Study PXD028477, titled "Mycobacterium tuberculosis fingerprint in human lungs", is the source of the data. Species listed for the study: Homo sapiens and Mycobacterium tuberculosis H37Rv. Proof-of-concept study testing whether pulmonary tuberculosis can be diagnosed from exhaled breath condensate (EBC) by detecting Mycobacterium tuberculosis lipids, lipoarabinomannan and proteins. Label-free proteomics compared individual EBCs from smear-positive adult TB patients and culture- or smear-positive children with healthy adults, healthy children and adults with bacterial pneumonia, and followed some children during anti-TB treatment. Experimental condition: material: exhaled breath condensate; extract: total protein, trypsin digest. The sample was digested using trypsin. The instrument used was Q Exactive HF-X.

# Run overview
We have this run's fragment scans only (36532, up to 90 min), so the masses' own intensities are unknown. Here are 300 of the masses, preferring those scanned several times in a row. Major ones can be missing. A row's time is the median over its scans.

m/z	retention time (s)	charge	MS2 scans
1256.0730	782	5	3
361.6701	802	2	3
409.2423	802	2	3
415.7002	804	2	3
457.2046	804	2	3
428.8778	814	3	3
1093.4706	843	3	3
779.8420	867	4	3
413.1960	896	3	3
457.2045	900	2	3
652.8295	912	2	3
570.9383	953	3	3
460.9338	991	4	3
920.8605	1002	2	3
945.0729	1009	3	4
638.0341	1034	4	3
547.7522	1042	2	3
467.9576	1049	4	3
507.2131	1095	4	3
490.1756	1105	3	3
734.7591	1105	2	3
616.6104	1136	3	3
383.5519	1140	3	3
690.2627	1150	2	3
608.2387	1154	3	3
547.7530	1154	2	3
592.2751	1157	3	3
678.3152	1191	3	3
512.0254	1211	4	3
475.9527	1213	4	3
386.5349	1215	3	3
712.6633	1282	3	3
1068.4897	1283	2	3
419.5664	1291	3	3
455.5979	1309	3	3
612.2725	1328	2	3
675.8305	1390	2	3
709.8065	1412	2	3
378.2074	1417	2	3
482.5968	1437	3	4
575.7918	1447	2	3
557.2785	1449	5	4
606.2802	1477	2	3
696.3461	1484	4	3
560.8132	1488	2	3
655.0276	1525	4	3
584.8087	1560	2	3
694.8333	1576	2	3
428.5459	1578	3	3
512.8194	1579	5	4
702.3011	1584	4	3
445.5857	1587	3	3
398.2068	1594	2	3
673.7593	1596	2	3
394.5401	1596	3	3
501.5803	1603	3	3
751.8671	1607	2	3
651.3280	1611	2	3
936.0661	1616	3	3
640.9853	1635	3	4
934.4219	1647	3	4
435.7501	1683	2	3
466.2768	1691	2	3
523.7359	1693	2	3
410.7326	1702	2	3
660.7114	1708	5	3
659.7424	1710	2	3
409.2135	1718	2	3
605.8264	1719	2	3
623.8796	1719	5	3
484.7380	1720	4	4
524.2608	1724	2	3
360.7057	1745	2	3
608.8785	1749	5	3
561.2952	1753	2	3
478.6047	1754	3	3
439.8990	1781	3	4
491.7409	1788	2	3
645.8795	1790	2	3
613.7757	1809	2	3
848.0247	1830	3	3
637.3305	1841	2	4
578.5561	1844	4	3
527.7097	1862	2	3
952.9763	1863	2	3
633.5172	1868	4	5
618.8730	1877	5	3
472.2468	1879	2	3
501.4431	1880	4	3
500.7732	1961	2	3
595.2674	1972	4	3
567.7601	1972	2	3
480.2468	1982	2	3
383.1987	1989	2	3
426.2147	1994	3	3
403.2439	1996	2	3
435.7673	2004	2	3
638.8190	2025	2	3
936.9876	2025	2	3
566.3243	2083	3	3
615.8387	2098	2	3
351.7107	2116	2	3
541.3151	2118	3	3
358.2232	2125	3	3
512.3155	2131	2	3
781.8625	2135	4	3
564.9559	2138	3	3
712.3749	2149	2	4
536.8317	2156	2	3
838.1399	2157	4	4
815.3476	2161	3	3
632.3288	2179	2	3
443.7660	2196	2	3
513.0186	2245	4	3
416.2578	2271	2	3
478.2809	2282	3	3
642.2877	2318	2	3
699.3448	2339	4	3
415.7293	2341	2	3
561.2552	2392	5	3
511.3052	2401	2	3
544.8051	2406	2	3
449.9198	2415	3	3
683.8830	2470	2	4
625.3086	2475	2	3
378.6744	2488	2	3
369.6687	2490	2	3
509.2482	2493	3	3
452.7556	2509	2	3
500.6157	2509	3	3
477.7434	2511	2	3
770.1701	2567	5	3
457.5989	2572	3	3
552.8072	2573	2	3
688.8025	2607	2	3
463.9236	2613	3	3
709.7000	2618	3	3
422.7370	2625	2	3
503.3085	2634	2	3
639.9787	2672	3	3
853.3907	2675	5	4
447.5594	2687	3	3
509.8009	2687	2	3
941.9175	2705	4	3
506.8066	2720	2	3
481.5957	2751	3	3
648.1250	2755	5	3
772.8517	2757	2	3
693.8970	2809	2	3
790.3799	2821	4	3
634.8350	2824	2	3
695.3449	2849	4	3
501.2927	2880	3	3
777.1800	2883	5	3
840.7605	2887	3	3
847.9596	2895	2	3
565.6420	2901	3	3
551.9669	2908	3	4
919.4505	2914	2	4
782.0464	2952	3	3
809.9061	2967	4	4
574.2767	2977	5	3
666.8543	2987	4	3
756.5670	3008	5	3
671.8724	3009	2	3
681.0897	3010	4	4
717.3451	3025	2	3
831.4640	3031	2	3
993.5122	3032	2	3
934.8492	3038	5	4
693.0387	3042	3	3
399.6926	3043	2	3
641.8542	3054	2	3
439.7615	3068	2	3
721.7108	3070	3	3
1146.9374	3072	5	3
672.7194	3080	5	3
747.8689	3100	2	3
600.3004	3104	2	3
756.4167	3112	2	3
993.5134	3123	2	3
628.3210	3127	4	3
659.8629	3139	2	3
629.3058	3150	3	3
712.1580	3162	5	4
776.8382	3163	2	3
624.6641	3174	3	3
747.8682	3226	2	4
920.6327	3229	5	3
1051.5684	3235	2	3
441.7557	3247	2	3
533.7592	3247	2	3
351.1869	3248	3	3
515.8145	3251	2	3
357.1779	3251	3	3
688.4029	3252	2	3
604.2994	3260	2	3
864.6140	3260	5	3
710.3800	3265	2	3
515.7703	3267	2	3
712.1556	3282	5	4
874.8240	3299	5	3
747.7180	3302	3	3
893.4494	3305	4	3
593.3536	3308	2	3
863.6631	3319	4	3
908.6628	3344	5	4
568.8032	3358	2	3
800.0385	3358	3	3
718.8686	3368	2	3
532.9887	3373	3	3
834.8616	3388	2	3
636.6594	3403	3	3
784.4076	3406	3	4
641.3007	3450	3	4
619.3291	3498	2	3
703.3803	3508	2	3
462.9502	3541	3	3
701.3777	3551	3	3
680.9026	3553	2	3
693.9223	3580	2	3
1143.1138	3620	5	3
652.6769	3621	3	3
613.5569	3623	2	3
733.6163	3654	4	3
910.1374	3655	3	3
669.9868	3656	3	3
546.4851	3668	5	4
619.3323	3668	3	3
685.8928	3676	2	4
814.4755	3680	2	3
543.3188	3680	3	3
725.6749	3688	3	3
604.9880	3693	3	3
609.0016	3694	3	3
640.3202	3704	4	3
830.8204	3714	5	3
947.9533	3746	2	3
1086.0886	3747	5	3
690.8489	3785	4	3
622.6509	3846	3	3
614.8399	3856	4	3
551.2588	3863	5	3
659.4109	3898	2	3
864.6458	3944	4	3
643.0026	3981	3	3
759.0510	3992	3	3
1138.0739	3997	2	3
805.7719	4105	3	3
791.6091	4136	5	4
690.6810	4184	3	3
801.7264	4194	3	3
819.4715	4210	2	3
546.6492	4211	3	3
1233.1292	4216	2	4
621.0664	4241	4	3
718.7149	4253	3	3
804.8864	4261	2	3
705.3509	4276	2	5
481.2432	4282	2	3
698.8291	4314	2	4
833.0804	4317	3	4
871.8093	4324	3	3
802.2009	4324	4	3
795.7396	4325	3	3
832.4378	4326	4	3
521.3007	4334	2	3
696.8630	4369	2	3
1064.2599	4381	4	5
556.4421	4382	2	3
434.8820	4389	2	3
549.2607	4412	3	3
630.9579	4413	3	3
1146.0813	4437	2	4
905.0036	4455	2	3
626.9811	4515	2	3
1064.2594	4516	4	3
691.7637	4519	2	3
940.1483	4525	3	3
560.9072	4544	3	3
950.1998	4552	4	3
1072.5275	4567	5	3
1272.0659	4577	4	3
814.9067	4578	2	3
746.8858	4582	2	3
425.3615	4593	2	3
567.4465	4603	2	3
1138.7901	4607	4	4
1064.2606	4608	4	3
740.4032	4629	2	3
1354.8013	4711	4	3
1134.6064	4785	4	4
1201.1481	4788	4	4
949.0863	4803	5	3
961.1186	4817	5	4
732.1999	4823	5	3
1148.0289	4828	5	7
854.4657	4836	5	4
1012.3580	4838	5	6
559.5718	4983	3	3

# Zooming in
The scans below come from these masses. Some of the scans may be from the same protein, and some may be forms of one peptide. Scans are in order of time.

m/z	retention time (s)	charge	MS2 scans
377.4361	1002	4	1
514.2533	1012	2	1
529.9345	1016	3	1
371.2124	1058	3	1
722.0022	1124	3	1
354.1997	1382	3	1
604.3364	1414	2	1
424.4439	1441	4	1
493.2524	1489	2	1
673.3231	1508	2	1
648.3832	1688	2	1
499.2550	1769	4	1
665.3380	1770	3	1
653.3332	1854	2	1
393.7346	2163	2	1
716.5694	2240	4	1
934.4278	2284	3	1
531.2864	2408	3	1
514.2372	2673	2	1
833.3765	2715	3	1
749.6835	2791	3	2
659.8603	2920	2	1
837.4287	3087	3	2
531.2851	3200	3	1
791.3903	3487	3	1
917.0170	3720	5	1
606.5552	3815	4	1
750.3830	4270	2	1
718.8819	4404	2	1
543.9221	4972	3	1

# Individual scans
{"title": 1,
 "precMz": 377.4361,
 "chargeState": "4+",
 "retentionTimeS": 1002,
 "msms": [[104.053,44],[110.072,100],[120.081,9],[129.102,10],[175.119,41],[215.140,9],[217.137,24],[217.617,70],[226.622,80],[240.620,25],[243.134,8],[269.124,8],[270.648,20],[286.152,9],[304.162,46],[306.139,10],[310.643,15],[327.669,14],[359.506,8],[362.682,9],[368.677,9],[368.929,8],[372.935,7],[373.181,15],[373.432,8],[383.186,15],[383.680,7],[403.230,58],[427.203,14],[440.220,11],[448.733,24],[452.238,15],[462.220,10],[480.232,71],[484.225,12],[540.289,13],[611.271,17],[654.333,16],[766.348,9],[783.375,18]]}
Peak labels: y1 +R (175.119) | y2 +E (304.162) | y3 +V (403.230) | y4 +H (540.289) | y4(2+) (270.648) | y5 +N (654.333) | y5(2+) (327.669) | y6 +E (783.375) | y7(2+) +L (448.733) | b2 +ER (286.152) | b4 +GH (480.232) | b4(2+) (240.620) | b5 +M (611.271) | b5(2+) (306.139) | b6(2+) +L (362.682) | b7(2+) +E (427.203) | b8(2+) +N (484.225) | y6-NH3 (766.348) | y6-H2O(2+) (383.186) | y6-NH3(2+) (383.680) | y7-NH3(2+) (440.220) | b2-NH3 (269.124) | b4-H2O (462.220) | a4 (452.238) | p-H2O(4+) (372.935) | p-NH3(4+) (373.181) | internal LE-CO (215.140) | internal LE (243.134) | M immonium (104.053) | H immonium (110.072) | p-NH3(4+) isotope (373.432)
Candidates, best first:
  ERGHMLENHVER [0.99]
Source protein: Inter-alpha-trypsin inhibitor heavy chain H1 (ITIH1, P19827)

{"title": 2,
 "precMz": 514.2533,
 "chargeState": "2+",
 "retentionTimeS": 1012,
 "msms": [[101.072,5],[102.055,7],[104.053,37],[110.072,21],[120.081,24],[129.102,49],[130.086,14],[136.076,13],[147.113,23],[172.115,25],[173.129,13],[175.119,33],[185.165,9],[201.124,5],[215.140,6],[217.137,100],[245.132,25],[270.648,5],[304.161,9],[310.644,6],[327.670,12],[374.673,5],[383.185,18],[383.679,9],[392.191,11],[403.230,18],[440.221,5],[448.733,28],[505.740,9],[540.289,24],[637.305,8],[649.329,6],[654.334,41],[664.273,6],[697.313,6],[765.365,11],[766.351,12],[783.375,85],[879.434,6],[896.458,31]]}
Against scan 1, the neutral mass is about 479.22 Da lighter. Shared peaks include that scan's y2, y3, y4, y4(2+), y5, y5(2+), y6 and y7(2+).
Peak labels: y1 +R (175.119) | y2 +E (304.161) | y3 +V (403.230) | y4 +H (540.289) | y4(2+) (270.648) | y5 +N (654.334) | y5(2+) (327.670) | y6 +E (783.375) | y6(2+) (392.191) | y7 +L (896.458) | y7(2+) (448.733) | b2 +ML (245.132) | y5-NH3 (637.305) | y6-H2O (765.365) | y6-NH3 (766.351) | y6-H2O(2+) (383.185) | y6-NH3(2+) (383.679) | y7-NH3 (879.434) | y7-NH3(2+) (440.221) | a2 (217.137) | p-NH3(2+) (505.740) | E immonium (102.055) | M immonium (104.053) | H immonium (110.072)
Candidates, best first:
  MLENHVER [0.99]
Source protein: Inter-alpha-trypsin inhibitor heavy chain H1 (ITIH1, P19827)

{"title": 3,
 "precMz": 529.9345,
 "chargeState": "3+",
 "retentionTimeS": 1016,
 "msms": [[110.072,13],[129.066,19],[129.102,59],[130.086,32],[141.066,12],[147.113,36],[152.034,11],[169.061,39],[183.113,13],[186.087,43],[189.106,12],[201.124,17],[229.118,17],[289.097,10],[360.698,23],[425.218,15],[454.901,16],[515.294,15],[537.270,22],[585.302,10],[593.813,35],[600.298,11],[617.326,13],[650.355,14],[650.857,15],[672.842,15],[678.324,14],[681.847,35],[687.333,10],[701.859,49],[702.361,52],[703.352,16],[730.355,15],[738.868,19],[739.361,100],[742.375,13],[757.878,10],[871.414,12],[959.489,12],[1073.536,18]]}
Peak labels: y1 +K (147.113) | y4 +DRP (515.294) | y8 (959.489) | y9 +N (1073.536) | y9(2+) (537.270) | y10(2+) +I (593.813) | y11(2+) +I (650.355) | b2 +QC[+57.0215] (289.097) | y1-H2O (129.102) | y1-NH3 (130.086) | y10-NH3(2+) (585.302) | y11(2+) isotope (650.857)
Candidates, best first:
  QC[+57.0215]IINSNKDDRPK [0.99]
Source protein: Afamin (AFM, P43652)

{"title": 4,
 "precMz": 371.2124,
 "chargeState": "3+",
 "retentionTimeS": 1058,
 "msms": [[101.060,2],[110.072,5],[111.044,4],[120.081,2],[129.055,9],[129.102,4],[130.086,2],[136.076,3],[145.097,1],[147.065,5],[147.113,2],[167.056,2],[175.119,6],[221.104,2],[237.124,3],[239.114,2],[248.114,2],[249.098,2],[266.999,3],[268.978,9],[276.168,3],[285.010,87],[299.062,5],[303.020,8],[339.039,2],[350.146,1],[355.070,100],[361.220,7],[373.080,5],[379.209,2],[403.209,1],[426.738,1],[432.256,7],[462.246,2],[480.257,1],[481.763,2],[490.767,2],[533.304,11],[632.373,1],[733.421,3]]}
Peak labels: y1 +R (175.119) | y3 +SV (361.220) | y4 +A (432.256) | y5 +T (533.304) | y6 +V (632.373) | y7 +T (733.421) | b3 +IQH (379.209) | b4 +T (480.257) | y8-H2O(2+) (426.738) | y9-H2O(2+) (490.767) | b4-H2O (462.246) | H immonium (110.072)
Candidates, best first:
  IQHTVTASVR [0.99]
Source protein: von Willebrand factor (VWF, P04275)

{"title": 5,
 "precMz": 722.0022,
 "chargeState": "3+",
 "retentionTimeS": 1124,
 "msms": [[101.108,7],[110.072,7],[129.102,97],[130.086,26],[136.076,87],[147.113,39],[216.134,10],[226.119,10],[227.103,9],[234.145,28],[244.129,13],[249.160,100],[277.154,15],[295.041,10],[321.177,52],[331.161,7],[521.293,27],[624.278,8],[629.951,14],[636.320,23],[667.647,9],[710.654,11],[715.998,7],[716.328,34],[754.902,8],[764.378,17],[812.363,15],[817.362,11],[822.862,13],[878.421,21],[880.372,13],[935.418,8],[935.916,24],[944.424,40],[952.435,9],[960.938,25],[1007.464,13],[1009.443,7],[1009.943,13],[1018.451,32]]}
Peak labels: y1 +K (147.113) | y2 +S (234.145) | y3 +S (321.177) | y5 +SI (521.293) | y6 +D (636.320) | y7 +Q (764.378) | y14(2+) (817.362) | b18(2+) (1009.443) | y1-H2O (129.102) | y1-NH3 (130.086) | y2-H2O (216.134) | b9-H2O (1007.464) | p-H2O(3+) (715.998) | p-NH3(3+) (716.328) | K immonium (101.108) | H immonium (110.072) | b18(2+) isotope (1009.943)
Candidates, best first:
  DTSKVM[+15.9949]N[-17.0265]HIC[+57.0215]SKQDSISSK [0.35]
Source protein: Afamin (AFM, P43652), if the peptide is right

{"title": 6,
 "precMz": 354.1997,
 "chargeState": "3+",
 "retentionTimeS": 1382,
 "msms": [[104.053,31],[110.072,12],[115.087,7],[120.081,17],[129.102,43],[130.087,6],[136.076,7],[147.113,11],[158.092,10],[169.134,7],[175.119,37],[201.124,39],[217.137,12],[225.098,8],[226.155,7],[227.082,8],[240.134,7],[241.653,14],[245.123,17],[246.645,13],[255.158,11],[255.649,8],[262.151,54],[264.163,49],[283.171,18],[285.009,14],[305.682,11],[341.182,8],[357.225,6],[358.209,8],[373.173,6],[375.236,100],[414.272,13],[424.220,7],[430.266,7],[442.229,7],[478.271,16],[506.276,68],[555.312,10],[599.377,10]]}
Peak labels: y1 +R (175.119) | y2 +S (262.151) | y3 +I (375.236) | y4 +M (506.276) | b2 +PK (226.155) | b3 +D (341.182) | b4 +T (442.229) | b5 +L (555.312) | y1-NH3 (158.092) | y2-NH3 (245.123) | y3-H2O (357.225) | y3-NH3 (358.209) | b4-H2O (424.220) | internal IS (201.124) | M immonium (104.053)
Candidates, best first:
  PKDTLMISR [0.99]
Source protein: Immunoglobulin gamma-1 heavy chain (P0DOX5) (or a close relative)

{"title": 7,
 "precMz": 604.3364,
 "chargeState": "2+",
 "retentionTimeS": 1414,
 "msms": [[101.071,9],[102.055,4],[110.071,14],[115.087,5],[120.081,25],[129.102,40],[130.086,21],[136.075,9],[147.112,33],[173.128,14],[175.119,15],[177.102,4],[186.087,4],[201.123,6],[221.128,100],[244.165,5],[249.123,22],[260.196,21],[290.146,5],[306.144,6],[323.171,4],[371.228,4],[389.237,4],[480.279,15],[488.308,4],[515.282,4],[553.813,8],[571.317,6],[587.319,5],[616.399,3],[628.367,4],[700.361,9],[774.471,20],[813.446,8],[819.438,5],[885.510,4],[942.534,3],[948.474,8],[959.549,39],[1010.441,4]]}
Peak labels: y1 +K (147.112) | y2 +I (260.196) | y3 +E (389.237) | y4 +V (488.308) | y5 +K (616.399) | y7 +GT (774.471) | y9 +GQ (959.549) | y9(2+) (480.279) | y10(2+) +F (553.813) | b2 +TF (249.123) | b3 +G (306.144) | b8 (819.438) | b9 +E (948.474) | y1-H2O (129.102) | y1-NH3 (130.086) | y3-H2O (371.228) | y8-NH3 (885.510) | a2 (221.128) | internal GQ (186.087) | Q immonium (101.071) | E immonium (102.055) | F immonium (120.081)
Candidates, best first:
  TFGQGTKVEIK [0.99]
Source protein: Immunoglobulin kappa joining 1 (IGKJ1, A0A0A0MT89)

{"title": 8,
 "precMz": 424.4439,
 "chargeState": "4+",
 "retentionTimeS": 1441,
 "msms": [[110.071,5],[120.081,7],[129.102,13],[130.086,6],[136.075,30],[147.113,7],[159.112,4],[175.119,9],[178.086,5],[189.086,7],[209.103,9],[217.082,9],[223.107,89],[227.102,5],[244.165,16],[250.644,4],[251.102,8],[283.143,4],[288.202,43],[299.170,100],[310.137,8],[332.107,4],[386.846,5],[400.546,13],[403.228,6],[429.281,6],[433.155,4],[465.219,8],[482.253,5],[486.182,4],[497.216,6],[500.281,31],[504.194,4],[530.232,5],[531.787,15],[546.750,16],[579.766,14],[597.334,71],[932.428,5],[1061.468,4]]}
Peak labels: no ion series assigned
Candidates, best first: no confident match

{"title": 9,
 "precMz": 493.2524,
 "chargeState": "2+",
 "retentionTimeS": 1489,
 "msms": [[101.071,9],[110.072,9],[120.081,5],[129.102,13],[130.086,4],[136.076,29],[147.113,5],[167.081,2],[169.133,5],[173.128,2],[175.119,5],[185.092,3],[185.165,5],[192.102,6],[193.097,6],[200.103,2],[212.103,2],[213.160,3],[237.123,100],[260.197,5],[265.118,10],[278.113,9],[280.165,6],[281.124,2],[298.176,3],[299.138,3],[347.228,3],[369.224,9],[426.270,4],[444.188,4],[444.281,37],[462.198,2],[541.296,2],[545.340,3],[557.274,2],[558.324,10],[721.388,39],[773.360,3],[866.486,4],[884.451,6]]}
Peak labels: y1 +K (147.113) | y2 +L (260.197) | y3 +S (347.228) | y4 +P (444.281) | y5 +N (558.324) | y6 +Y (721.388) | y7 +Y (884.451) | b2 +TY (265.118) | y1-H2O (129.102) | y1-NH3 (130.086) | y4-H2O (426.270) | y5-NH3 (541.296) | a2 (237.123) | internal PS-H2O (167.081) | internal PS (185.092) | internal NP (212.103) | internal YN (278.113) | internal PSL-H2O (280.165) | internal PSL (298.176) | internal YNPS (462.198) | Y immonium (136.076)
Candidates, best first:
  TYYNPSLK [0.99]
Source protein: Immunoglobulin heavy variable 4-38-2 (IGHV4-38-2, P0DP08) (or a close relative)

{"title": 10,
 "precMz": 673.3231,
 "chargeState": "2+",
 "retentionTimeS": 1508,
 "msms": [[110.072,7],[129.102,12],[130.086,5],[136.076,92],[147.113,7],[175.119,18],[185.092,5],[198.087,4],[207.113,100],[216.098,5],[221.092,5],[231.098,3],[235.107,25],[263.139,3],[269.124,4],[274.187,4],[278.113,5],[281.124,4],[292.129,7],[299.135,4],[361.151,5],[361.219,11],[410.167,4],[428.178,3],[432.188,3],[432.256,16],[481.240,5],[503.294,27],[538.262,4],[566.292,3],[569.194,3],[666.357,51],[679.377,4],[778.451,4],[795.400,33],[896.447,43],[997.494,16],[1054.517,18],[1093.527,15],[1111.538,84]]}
Peak labels: y1 +K (147.113) | y3 +S[+27.9949]V (361.219) | y4 +A (432.256) | y5 +A (503.294) | y6 +Y (666.357) | y7 +E (795.400) | y8 +T (896.447) | y9 +T (997.494) | y10 +G (1054.517) | y11 +G (1111.538) | b2 +AY (235.107) | b3 +G (292.129) | y1-H2O (129.102) | y1-NH3 (130.086) | y11-H2O (1093.527) | b5-H2O (432.188) | a2 (207.113) | internal GGT (216.098) | internal TE (231.098) | Y immonium (136.076)
Candidates, best first:
  AYGGTTEYAAS[+27.9949]VK [0.90]
Source protein: Immunoglobulin heavy variable 3-49 (IGHV3-49, A0A0A0MS15)

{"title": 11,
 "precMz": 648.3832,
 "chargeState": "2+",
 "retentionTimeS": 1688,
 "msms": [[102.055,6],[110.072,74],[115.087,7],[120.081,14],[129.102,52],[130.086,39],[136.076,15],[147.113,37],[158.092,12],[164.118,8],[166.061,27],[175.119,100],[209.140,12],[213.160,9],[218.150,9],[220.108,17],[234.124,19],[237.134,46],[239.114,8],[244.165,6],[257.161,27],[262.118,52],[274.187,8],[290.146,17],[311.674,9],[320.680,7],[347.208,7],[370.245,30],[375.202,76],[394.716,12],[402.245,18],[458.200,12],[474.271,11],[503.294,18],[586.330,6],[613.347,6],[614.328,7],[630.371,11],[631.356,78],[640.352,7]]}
Peak labels: no ion series assigned
Candidates, best first: unidentified

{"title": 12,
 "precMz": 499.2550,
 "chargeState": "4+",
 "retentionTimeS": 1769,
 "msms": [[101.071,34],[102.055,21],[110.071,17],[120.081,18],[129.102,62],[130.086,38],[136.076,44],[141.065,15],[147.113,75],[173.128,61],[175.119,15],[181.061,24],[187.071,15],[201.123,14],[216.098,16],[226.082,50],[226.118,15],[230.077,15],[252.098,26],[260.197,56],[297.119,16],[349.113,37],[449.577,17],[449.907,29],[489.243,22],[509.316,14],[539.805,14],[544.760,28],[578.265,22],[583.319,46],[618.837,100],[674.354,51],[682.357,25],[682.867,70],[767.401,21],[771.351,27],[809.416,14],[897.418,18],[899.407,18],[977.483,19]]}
Peak labels: y1 +K (147.113) | y2 +L (260.197) | y7 (809.416) | y9(2+) +LR (539.805) | y10(2+) +S (583.319) | y11(2+) +A (618.837) | y12(2+) +Q (682.867) | y1-H2O (129.102) | y1-NH3 (130.086) | y12-NH3(2+) (674.354) | b2-H2O (226.082) | b3-H2O (297.119) | a1 (102.055) | a2 (216.098) | internal SL-CO (173.128) | internal AD (187.071) | internal SL (201.123) | Q immonium (101.071) | H immonium (110.071)
Candidates, best first:
  ENADSLQASLRPHADELK [0.90]
Source protein: Apolipoprotein A-IV (APOA4, P06727)

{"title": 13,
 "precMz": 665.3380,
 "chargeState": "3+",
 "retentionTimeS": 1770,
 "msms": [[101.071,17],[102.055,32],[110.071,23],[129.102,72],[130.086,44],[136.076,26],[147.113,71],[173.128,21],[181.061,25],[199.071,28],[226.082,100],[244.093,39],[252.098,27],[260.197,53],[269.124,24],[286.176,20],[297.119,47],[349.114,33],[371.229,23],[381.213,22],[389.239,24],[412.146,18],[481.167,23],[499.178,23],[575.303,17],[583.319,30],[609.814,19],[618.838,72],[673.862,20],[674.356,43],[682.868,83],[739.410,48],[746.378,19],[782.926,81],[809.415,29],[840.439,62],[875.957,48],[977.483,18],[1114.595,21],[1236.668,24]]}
Same neutral mass as scan 12, at another charge and at about the same time. Shared peaks include that scan's y1, y2, y7, y10(2+), y11(2+) and y12(2+).
Peak labels: y1 +K (147.113) | y2 +L (260.197) | y3 +E (389.239) | y5 +AD (575.303) | y7 +PH (809.415) | y10(2+) +SLR (583.319) | y11 +A (1236.668) | y11(2+) (618.838) | y12(2+) +Q (682.868) | y13(2+) +L (739.410) | y14(2+) +S (782.926) | y15(2+) +D (840.439) | y16(2+) +A (875.957) | b2 +EN (244.093) | y1-H2O (129.102) | y1-NH3 (130.086) | y3-H2O (371.229) | y12-H2O(2+) (673.862) | y12-NH3(2+) (674.356) | b2-H2O (226.082) | b3-H2O (297.119) | b4-H2O (412.146) | b5-H2O (499.178) | a1 (102.055) | Q immonium (101.071) | H immonium (110.071)
Candidates, best first:
  ENADSLQASLRPHADELK [0.99]
Source protein: Apolipoprotein A-IV (APOA4, P06727)

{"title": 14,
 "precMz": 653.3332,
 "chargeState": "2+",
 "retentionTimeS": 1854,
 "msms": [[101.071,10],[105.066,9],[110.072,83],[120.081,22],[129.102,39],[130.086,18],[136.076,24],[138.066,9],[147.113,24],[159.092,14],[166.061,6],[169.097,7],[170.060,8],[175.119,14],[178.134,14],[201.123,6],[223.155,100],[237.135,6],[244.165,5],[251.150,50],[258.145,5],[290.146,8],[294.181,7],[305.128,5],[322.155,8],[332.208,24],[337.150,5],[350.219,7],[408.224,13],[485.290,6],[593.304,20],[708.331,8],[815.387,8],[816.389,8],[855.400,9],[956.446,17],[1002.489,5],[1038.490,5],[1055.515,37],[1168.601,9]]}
Peak labels: y1 +K (147.113) | y2 +F (294.181) | y3 +N (408.224) | y5 +GQ (593.304) | y6 +D (708.331) | y7 +F (855.400) | y8 +T (956.446) | y9 +V (1055.515) | y10 +I (1168.601) | b2 +HI (251.150) | b3 +V (350.219) | y1-H2O (129.102) | y1-NH3 (130.086) | y9-NH3 (1038.490) | b3-H2O (332.208) | a2 (223.155) | internal VT (201.123) | Q immonium (101.071) | H immonium (110.072) | F immonium (120.081)
Candidates, best first:
  HIVTFDGQNFK [0.99]
Source protein: von Willebrand factor (VWF, P04275)

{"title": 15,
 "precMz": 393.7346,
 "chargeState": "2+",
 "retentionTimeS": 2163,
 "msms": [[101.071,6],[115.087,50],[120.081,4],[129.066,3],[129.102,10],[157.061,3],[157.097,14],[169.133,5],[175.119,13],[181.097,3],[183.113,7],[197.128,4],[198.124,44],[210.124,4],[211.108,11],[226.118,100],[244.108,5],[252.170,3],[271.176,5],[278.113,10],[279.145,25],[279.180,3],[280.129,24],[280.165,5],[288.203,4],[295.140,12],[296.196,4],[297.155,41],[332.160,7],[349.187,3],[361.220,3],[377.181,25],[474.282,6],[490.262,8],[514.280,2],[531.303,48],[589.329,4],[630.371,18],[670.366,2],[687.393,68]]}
Peak labels: y1 +R (175.119) | y2 +I (288.203) | y3 +W (474.282) | y4 +G (531.303) | y5 +V (630.371) | y6 +G (687.393) | b2 +VG (157.097) | y2-NH3 (271.176) | y4-NH3 (514.280) | y6-NH3 (670.366) | a2 (129.102)
Candidates, best first:
  VGVGWIR [0.98]
Source protein: Immunoglobulin heavy variable 2-5 (IGHV2-5, P01817)

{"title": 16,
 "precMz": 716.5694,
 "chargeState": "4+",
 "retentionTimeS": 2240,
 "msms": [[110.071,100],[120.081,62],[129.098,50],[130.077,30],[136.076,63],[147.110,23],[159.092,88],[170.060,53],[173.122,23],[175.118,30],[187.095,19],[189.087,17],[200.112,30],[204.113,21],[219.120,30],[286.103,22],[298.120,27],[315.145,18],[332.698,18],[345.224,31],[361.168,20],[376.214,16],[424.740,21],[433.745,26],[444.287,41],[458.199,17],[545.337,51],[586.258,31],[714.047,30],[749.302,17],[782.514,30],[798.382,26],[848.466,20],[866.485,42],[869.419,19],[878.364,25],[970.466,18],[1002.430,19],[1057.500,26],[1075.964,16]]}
Peak labels: y3 +TQK (376.214) | y16(2+) (1002.430) | y17(2+) +F (1075.964) | b2 +WQ (315.145) | b2-NH3 (298.120) | H immonium (110.071) | F immonium (120.081) | Y immonium (136.076) | W immonium (159.092)
Candidates, best first:
  WQQGNVFSC[+119.0041]SVMHEALHNHYTQK [0.30]
Source protein: Immunoglobulin gamma-1 heavy chain (P0DOX5) (or a close relative), if the peptide is right

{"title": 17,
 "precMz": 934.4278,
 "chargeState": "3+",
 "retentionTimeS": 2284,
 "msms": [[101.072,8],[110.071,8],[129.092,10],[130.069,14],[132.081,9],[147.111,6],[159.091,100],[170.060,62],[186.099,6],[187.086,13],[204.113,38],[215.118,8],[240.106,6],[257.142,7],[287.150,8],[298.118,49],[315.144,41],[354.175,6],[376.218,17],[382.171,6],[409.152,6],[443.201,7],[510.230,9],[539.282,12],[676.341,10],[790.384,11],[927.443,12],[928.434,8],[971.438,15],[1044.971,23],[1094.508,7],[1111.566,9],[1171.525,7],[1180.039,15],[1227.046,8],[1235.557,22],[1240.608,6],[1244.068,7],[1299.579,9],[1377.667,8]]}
Peak labels: y1 +K (147.111) | y3 +TQ (376.218) | y4 +Y (539.282) | y5 +H (676.341) | y6 +N (790.384) | y7 +H (927.443) | y9 +AL (1111.566) | y10 +E (1240.608) | y11 +H (1377.667) | y16(2+) (971.438) | y17(2+) +F (1044.971) | y18(2+) +V (1094.508) | y20(2+) +GN (1180.039) | y21(2+) +Q (1244.068) | b2 +WQ (315.144) | b3 +Q (443.201) | y20-NH3(2+) (1171.525) | y21-NH3(2+) (1235.557) | y22-NH3(2+) (1299.579) | b2-NH3 (298.118) | a2 (287.150) | Q immonium (101.072) | H immonium (110.071) | W immonium (159.091)
Candidates, best first:
  WQQGNVFSC[+57.0215]SVMHEALHNHYTQK [0.99]
Source protein: Immunoglobulin gamma-1 heavy chain (P0DOX5) (or a close relative)

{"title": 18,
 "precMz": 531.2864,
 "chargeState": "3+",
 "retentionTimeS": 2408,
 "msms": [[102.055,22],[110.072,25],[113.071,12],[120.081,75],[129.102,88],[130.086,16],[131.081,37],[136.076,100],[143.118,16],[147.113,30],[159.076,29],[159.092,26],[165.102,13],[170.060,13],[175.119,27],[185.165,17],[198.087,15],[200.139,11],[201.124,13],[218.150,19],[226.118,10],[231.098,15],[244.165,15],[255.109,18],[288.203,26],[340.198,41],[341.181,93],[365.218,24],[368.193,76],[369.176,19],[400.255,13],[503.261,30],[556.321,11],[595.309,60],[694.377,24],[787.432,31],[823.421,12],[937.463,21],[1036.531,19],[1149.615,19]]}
Peak labels: no ion series assigned
Candidates, best first: no reliable match

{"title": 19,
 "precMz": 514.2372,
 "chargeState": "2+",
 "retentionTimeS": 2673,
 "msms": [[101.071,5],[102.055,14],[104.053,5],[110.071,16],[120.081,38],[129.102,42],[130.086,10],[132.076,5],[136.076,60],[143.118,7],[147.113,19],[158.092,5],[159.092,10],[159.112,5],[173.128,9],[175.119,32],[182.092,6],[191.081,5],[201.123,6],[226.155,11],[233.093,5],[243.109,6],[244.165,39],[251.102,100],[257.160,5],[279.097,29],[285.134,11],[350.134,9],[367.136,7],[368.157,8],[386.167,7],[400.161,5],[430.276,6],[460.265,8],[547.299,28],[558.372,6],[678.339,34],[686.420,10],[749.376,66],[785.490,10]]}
Peak labels: y1 +R (175.119) | y3 +WV (460.265) | y4 +S (547.299) | y5 +M (678.339) | y6 +A (749.376) | b2 +DY (279.097) | b3 +A (350.134) | y1-NH3 (158.092) | y2-NH3 (257.160) | a2 (251.102) | M immonium (104.053) | Y immonium (136.076) | W immonium (159.092)
Candidates, best first:
  DYAMSWVR [0.99]
Source protein: Immunoglobulin heavy variable 3-49 (IGHV3-49, A0A0A0MS15)

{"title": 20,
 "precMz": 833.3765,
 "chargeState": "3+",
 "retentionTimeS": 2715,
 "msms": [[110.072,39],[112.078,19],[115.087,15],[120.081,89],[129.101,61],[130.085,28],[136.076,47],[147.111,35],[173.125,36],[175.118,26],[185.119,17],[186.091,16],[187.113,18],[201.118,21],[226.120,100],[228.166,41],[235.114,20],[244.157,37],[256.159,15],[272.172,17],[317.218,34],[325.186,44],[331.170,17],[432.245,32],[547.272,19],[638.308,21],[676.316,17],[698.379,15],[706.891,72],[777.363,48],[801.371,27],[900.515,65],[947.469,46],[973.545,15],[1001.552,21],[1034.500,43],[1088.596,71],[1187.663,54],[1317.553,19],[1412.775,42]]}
Peak labels: y1 +K (147.111) | y3 +GL (317.218) | y4 +N[+0.9840] (432.245) | y5 +D (547.272) | y6 +E (676.316) | y7 +T (777.363) | y9 +GL (947.469) | y10 +S (1034.500) | b6 (638.308) | b7 +Y (801.371) | b12 (1317.553) | y1-H2O (129.101) | y1-NH3 (130.085) | H immonium (110.072) | F immonium (120.081) | Y immonium (136.076)
Candidates, best first:
  MGIQHAYSENADFSGLTEDN[+0.9840]GLK [0.98]
Source protein: Thyroxine-binding globulin (SERPINA7, P05543)

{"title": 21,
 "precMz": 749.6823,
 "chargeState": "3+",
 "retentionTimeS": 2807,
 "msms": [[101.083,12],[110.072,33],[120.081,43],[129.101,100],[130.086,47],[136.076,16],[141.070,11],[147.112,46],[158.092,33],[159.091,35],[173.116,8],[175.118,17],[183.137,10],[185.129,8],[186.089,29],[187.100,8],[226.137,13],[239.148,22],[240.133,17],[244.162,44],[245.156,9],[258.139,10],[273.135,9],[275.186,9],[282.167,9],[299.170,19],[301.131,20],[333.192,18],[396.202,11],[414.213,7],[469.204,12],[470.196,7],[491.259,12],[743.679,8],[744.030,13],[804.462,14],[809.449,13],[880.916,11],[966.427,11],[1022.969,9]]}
Peak labels: no ion series assigned
Candidates, best first: unidentified

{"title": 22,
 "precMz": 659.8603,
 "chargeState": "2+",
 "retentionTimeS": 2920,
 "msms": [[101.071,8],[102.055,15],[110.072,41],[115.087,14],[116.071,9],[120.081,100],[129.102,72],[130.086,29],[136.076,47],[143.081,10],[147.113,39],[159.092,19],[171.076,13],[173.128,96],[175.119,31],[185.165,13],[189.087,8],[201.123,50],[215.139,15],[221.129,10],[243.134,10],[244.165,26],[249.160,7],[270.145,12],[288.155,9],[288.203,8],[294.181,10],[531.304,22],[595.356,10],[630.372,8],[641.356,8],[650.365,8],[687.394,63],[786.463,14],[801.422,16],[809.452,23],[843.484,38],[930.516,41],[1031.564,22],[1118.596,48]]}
Compared with scan 15, this peptide measures about 532.25 Da heavier. The peaks in common include that scan's y1, y2, y4, y5 and y6.
Peak labels: y1 +R (175.119) | y2 +I (288.203) | y4 +GW (531.304) | y5 +V (630.372) | y6 +G (687.394) | y7 +V (786.463) | y8 +G (843.484) | y9 +S (930.516) | y10 +T (1031.564) | y11 +S (1118.596) | b2 +SL (201.123) | b3 +S (288.155) | b3-H2O (270.145) | a2 (173.128) | internal ST-H2O (171.076) | internal ST (189.087) | W immonium (159.092)
Candidates, best first:
  SLSTSGVGVGWIR [0.99]
Source protein: Immunoglobulin heavy variable 2-5 (IGHV2-5, P01817)

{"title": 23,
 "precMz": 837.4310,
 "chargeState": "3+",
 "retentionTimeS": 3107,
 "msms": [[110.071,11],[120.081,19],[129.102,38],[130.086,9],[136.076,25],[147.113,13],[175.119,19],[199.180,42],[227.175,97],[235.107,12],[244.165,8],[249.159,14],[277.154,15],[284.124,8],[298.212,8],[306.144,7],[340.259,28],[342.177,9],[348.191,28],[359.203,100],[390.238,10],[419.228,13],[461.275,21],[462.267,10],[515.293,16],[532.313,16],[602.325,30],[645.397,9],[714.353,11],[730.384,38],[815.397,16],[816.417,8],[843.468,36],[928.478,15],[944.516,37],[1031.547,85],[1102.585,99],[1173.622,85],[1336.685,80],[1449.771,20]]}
Peak labels: y1 +R (175.119) | y4 +SSI (462.267) | y6 +HD (714.353) | y7 +T (815.397) | y8 +L (928.478) | H immonium (110.071) | Y immonium (136.076)
Candidates, best first:
  KMLEEIM[+15.9949]KYEASILTHDSSIR [0.65]
  KM[+15.9949]LEEIMKYEASILTHDSSIR [0.25]
Source protein: Fibrinogen gamma chain (FGG, P02679)

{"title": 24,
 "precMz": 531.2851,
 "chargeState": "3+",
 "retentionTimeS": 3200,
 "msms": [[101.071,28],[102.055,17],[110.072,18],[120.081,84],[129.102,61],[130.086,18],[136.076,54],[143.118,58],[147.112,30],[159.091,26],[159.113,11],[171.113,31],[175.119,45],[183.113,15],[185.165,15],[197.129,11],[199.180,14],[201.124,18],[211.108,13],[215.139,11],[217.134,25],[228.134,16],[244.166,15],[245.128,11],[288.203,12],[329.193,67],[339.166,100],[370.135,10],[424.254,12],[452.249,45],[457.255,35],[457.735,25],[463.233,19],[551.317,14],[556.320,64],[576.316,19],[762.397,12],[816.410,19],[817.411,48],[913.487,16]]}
Peak labels: y1 +R (175.119) | y3 +PG (329.193) | y4 +Q (457.255) | y5 +V (556.320) | y10 (913.487) | b2 +[-17.0265]-QV (211.108) | b3 +Q (339.166) | b4 +L (452.249) | b5 +V (551.317) | a2 (183.113) | a4 (424.254) | Q immonium (101.071)
Candidates, best first:
  [-17.0265]-QVQLVQSGGGVVQPGR [0.90]
Source protein: Immunoglobulin gamma-1 heavy chain (P0DOX5)

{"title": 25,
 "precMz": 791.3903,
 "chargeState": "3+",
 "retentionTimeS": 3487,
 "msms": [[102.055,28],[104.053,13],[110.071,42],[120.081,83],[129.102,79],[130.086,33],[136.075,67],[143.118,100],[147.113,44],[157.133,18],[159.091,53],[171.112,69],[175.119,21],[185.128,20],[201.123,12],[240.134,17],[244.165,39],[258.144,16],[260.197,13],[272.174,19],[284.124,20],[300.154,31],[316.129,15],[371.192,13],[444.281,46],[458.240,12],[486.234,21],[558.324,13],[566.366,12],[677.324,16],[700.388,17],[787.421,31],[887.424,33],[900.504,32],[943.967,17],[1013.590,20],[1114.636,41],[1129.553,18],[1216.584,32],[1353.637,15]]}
Relative to scan 9, the neutral mass is about 1386.66 Da heavier. The peaks in common include scan 9's y1, y2, y4 and y5.
Peak labels: y1 +K (147.113) | y2 +L (260.197) | y4 +PS (444.281) | y5 +N (558.324) | y10 (1129.553) | y11 +S (1216.584) | y12 +H (1353.637) | y12(2+) (677.324) | y16(2+) (887.424) | y17(2+) +I (943.967) | b2 +GL (171.112) | b3 +E (300.154) | b4 +W (486.234) | y1-H2O (129.102) | y1-NH3 (130.086) | a2 (143.118) | a4 (458.240) | internal SI (201.123) | internal IGS-H2O (240.134) | internal IGS (258.144) | internal EW (316.129) | E immonium (102.055) | H immonium (110.071) | Y immonium (136.075) | W immonium (159.091)
Candidates, best first:
  GLEWIGSIYHSGSTYYNPSLK [0.99]
Source protein: Immunoglobulin heavy variable 4-38-2 (IGHV4-38-2, P0DP08)

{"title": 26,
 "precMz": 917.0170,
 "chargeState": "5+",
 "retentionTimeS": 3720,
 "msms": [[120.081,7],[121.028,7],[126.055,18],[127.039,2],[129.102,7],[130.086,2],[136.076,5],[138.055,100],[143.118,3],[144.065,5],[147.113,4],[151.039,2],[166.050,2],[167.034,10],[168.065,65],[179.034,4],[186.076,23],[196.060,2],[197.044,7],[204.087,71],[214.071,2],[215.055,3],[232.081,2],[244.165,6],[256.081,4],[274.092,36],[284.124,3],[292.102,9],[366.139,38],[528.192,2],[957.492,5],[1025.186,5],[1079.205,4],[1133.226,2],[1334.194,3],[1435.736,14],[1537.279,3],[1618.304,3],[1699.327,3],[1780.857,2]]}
Peak labels: no ion series assigned
Candidates, best first: unknown

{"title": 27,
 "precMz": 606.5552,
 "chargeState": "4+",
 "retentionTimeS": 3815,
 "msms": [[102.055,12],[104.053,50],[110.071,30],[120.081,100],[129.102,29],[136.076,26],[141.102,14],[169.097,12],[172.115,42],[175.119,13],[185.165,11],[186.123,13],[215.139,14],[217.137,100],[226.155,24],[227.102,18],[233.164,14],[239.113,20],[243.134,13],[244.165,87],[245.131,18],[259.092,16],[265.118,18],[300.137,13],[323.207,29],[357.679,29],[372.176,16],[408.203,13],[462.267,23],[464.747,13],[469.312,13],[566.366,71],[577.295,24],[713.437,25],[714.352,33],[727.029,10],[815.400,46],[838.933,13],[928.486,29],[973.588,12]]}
Peak labels: y1 +R (175.119) | y4 +SSI (462.267) | y5 +D (577.295) | y6 +H (714.352) | y6(2+) (357.679) | y7 +T (815.400) | y7(2+) (408.203) | y8 +L (928.486) | y8(2+) (464.747) | y14(2+) (838.933) | y18(3+) (727.029) | b2 +ML (245.131) | a2 (217.137) | internal LT (215.139) | internal TH (239.113) | internal LE (243.134) | internal EE (259.092) | internal LEE (372.176) | E immonium (102.055) | M immonium (104.053) | H immonium (110.071) | Y immonium (136.076)
Candidates, best first:
  MLEEIMK[+57.0215]YEASILTHDSSIR [0.30]
Source protein: Fibrinogen gamma chain (FGG, P02679), if the peptide is right

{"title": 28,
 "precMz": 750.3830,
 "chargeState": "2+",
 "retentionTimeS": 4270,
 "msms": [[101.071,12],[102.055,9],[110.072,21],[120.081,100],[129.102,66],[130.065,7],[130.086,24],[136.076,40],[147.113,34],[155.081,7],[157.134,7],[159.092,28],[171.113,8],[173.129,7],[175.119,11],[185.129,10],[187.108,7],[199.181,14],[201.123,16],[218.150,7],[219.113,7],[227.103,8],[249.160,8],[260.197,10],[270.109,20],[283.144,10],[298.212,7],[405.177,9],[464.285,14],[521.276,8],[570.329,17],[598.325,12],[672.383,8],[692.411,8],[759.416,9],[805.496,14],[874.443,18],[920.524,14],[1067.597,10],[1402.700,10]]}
Peak labels: y1 +R (175.119) | y6 (692.411) | y7 +L (805.496) | y8 +D (920.524) | y9 +F (1067.597) | y12 +GDY (1402.700) | b2 +PG (155.081) | b3 +D (270.109) | F immonium (120.081) | Y immonium (136.076)
Candidates, best first:
  PGDYFDLVLFGTR [0.99]
Source protein: Inter-alpha-trypsin inhibitor heavy chain H1 (ITIH1, P19827)

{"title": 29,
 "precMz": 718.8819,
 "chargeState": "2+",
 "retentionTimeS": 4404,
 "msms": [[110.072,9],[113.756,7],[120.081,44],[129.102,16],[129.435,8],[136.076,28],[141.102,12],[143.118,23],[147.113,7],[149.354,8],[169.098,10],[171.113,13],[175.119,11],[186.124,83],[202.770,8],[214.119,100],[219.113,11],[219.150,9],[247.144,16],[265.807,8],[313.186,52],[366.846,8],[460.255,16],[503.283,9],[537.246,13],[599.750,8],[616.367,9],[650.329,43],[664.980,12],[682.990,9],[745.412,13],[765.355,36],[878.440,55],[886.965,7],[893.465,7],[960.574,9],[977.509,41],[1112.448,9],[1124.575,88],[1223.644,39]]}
Peak labels: y1 +R (175.119) | y5 (537.246) | y6 +I (650.329) | y7 +D (765.355) | y8 +I (878.440) | y9 +V (977.509) | y10 +F (1124.575) | y11 +V (1223.644) | b2 +NV (214.119) | b3 +V (313.186) | b4 +F (460.255) | a2 (186.124) | internal VF-CO (219.150) | internal VF (247.144) | F immonium (120.081)
Candidates, best first:
  NVVFVIDISGSMR [0.99]
Source protein: Inter-alpha-trypsin inhibitor heavy chain H1 (ITIH1, P19827)

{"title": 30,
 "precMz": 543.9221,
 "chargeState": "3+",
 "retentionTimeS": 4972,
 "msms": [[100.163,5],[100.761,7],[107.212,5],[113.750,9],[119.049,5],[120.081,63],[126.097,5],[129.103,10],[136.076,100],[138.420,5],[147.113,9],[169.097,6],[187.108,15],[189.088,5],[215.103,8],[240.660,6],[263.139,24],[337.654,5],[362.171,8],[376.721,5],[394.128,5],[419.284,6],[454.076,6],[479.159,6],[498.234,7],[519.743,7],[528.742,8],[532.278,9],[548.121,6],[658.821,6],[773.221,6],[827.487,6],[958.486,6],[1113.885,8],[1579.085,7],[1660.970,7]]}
Peak labels: no ion series assigned
Candidates, best first: no peptide assigned

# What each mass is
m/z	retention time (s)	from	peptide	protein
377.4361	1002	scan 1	ERGHMLENHVER	ITIH1
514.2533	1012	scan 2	MLENHVER	ITIH1
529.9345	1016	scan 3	QC[+57.0215]IINSNKDDRPK	AFM
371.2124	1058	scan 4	IQHTVTASVR	VWF
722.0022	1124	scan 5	DTSKVM[+15.9949]N[-17.0265]HIC[+57.0215]SKQDSISSK (only a guess)	AFM, if the peptide is right
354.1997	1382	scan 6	PKDTLMISR	Immunoglobulin gamma-1 heavy chain (P0DOX5) (or a close relative)
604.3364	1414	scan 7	TFGQGTKVEIK	IGKJ1
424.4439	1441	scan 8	unassigned	-
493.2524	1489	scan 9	TYYNPSLK	IGHV4-38-2 (or a close relative)
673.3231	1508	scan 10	AYGGTTEYAAS[+27.9949]VK	IGHV3-49
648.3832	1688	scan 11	unassigned	-
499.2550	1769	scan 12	ENADSLQASLRPHADELK	APOA4
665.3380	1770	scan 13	ENADSLQASLRPHADELK	APOA4
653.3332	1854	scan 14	HIVTFDGQNFK	VWF
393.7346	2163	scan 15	VGVGWIR	IGHV2-5
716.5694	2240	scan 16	WQQGNVFSC[+119.0041]SVMHEALHNHYTQK (only a guess)	Immunoglobulin gamma-1 heavy chain (P0DOX5) (or a close relative), if the peptide is right
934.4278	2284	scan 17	WQQGNVFSC[+57.0215]SVMHEALHNHYTQK	Immunoglobulin gamma-1 heavy chain (P0DOX5) (or a close relative)
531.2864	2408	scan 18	unassigned	-
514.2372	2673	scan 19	DYAMSWVR	IGHV3-49
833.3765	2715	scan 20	MGIQHAYSENADFSGLTEDN[+0.9840]GLK	SERPINA7
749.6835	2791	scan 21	unassigned	-
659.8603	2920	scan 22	SLSTSGVGVGWIR	IGHV2-5
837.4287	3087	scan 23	KMLEEIM[+15.9949]KYEASILTHDSSIR (site uncertain)	FGG
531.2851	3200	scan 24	[-17.0265]-QVQLVQSGGGVVQPGR	Immunoglobulin gamma-1 heavy chain (P0DOX5)
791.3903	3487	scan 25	GLEWIGSIYHSGSTYYNPSLK	IGHV4-38-2
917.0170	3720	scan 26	unassigned	-
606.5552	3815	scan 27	MLEEIMK[+57.0215]YEASILTHDSSIR (only a guess)	FGG, if the peptide is right
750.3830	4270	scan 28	PGDYFDLVLFGTR	ITIH1
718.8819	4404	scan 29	NVVFVIDISGSMR	ITIH1
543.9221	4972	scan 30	unassigned	-

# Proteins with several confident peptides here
- Scans 1, 2, 28 and 29: 4 peptides of Inter-alpha-trypsin inhibitor heavy chain H1 (ITIH1, P19827). These scans cover residues 292-304, 324-336 and 553-564 of its 911 residues.
- Scans 4 and 14: 2 peptides of von Willebrand factor (VWF, P04275). These scans cover residues 482-491 and 1957-1967 of its 2813 residues.
- Scans 6, 17 and 24: 3 peptides of Immunoglobulin gamma-1 heavy chain (P0DOX5). These scans cover residues 1-16, 249-257 and 419-441 of its 449 residues. 2 of the peptides could also come from a close relative. Scan 16 may belong here too.
- Scans 9 and 25: 2 peptides of Immunoglobulin heavy variable 4-38-2 (IGHV4-38-2, P0DP08). These scans cover residues 64-84 of its 117 residues. 1 of the peptides could also come from a close relative.
- Scans 10 and 19: 2 peptides of Immunoglobulin heavy variable 3-49 (IGHV3-49, A0A0A0MS15). These scans cover residues 50-57 and 74-86 of its 119 residues.
- Scans 15 and 22: 2 peptides of Immunoglobulin heavy variable 2-5 (IGHV2-5, P01817). These scans cover residues 47-59 of its 119 residues.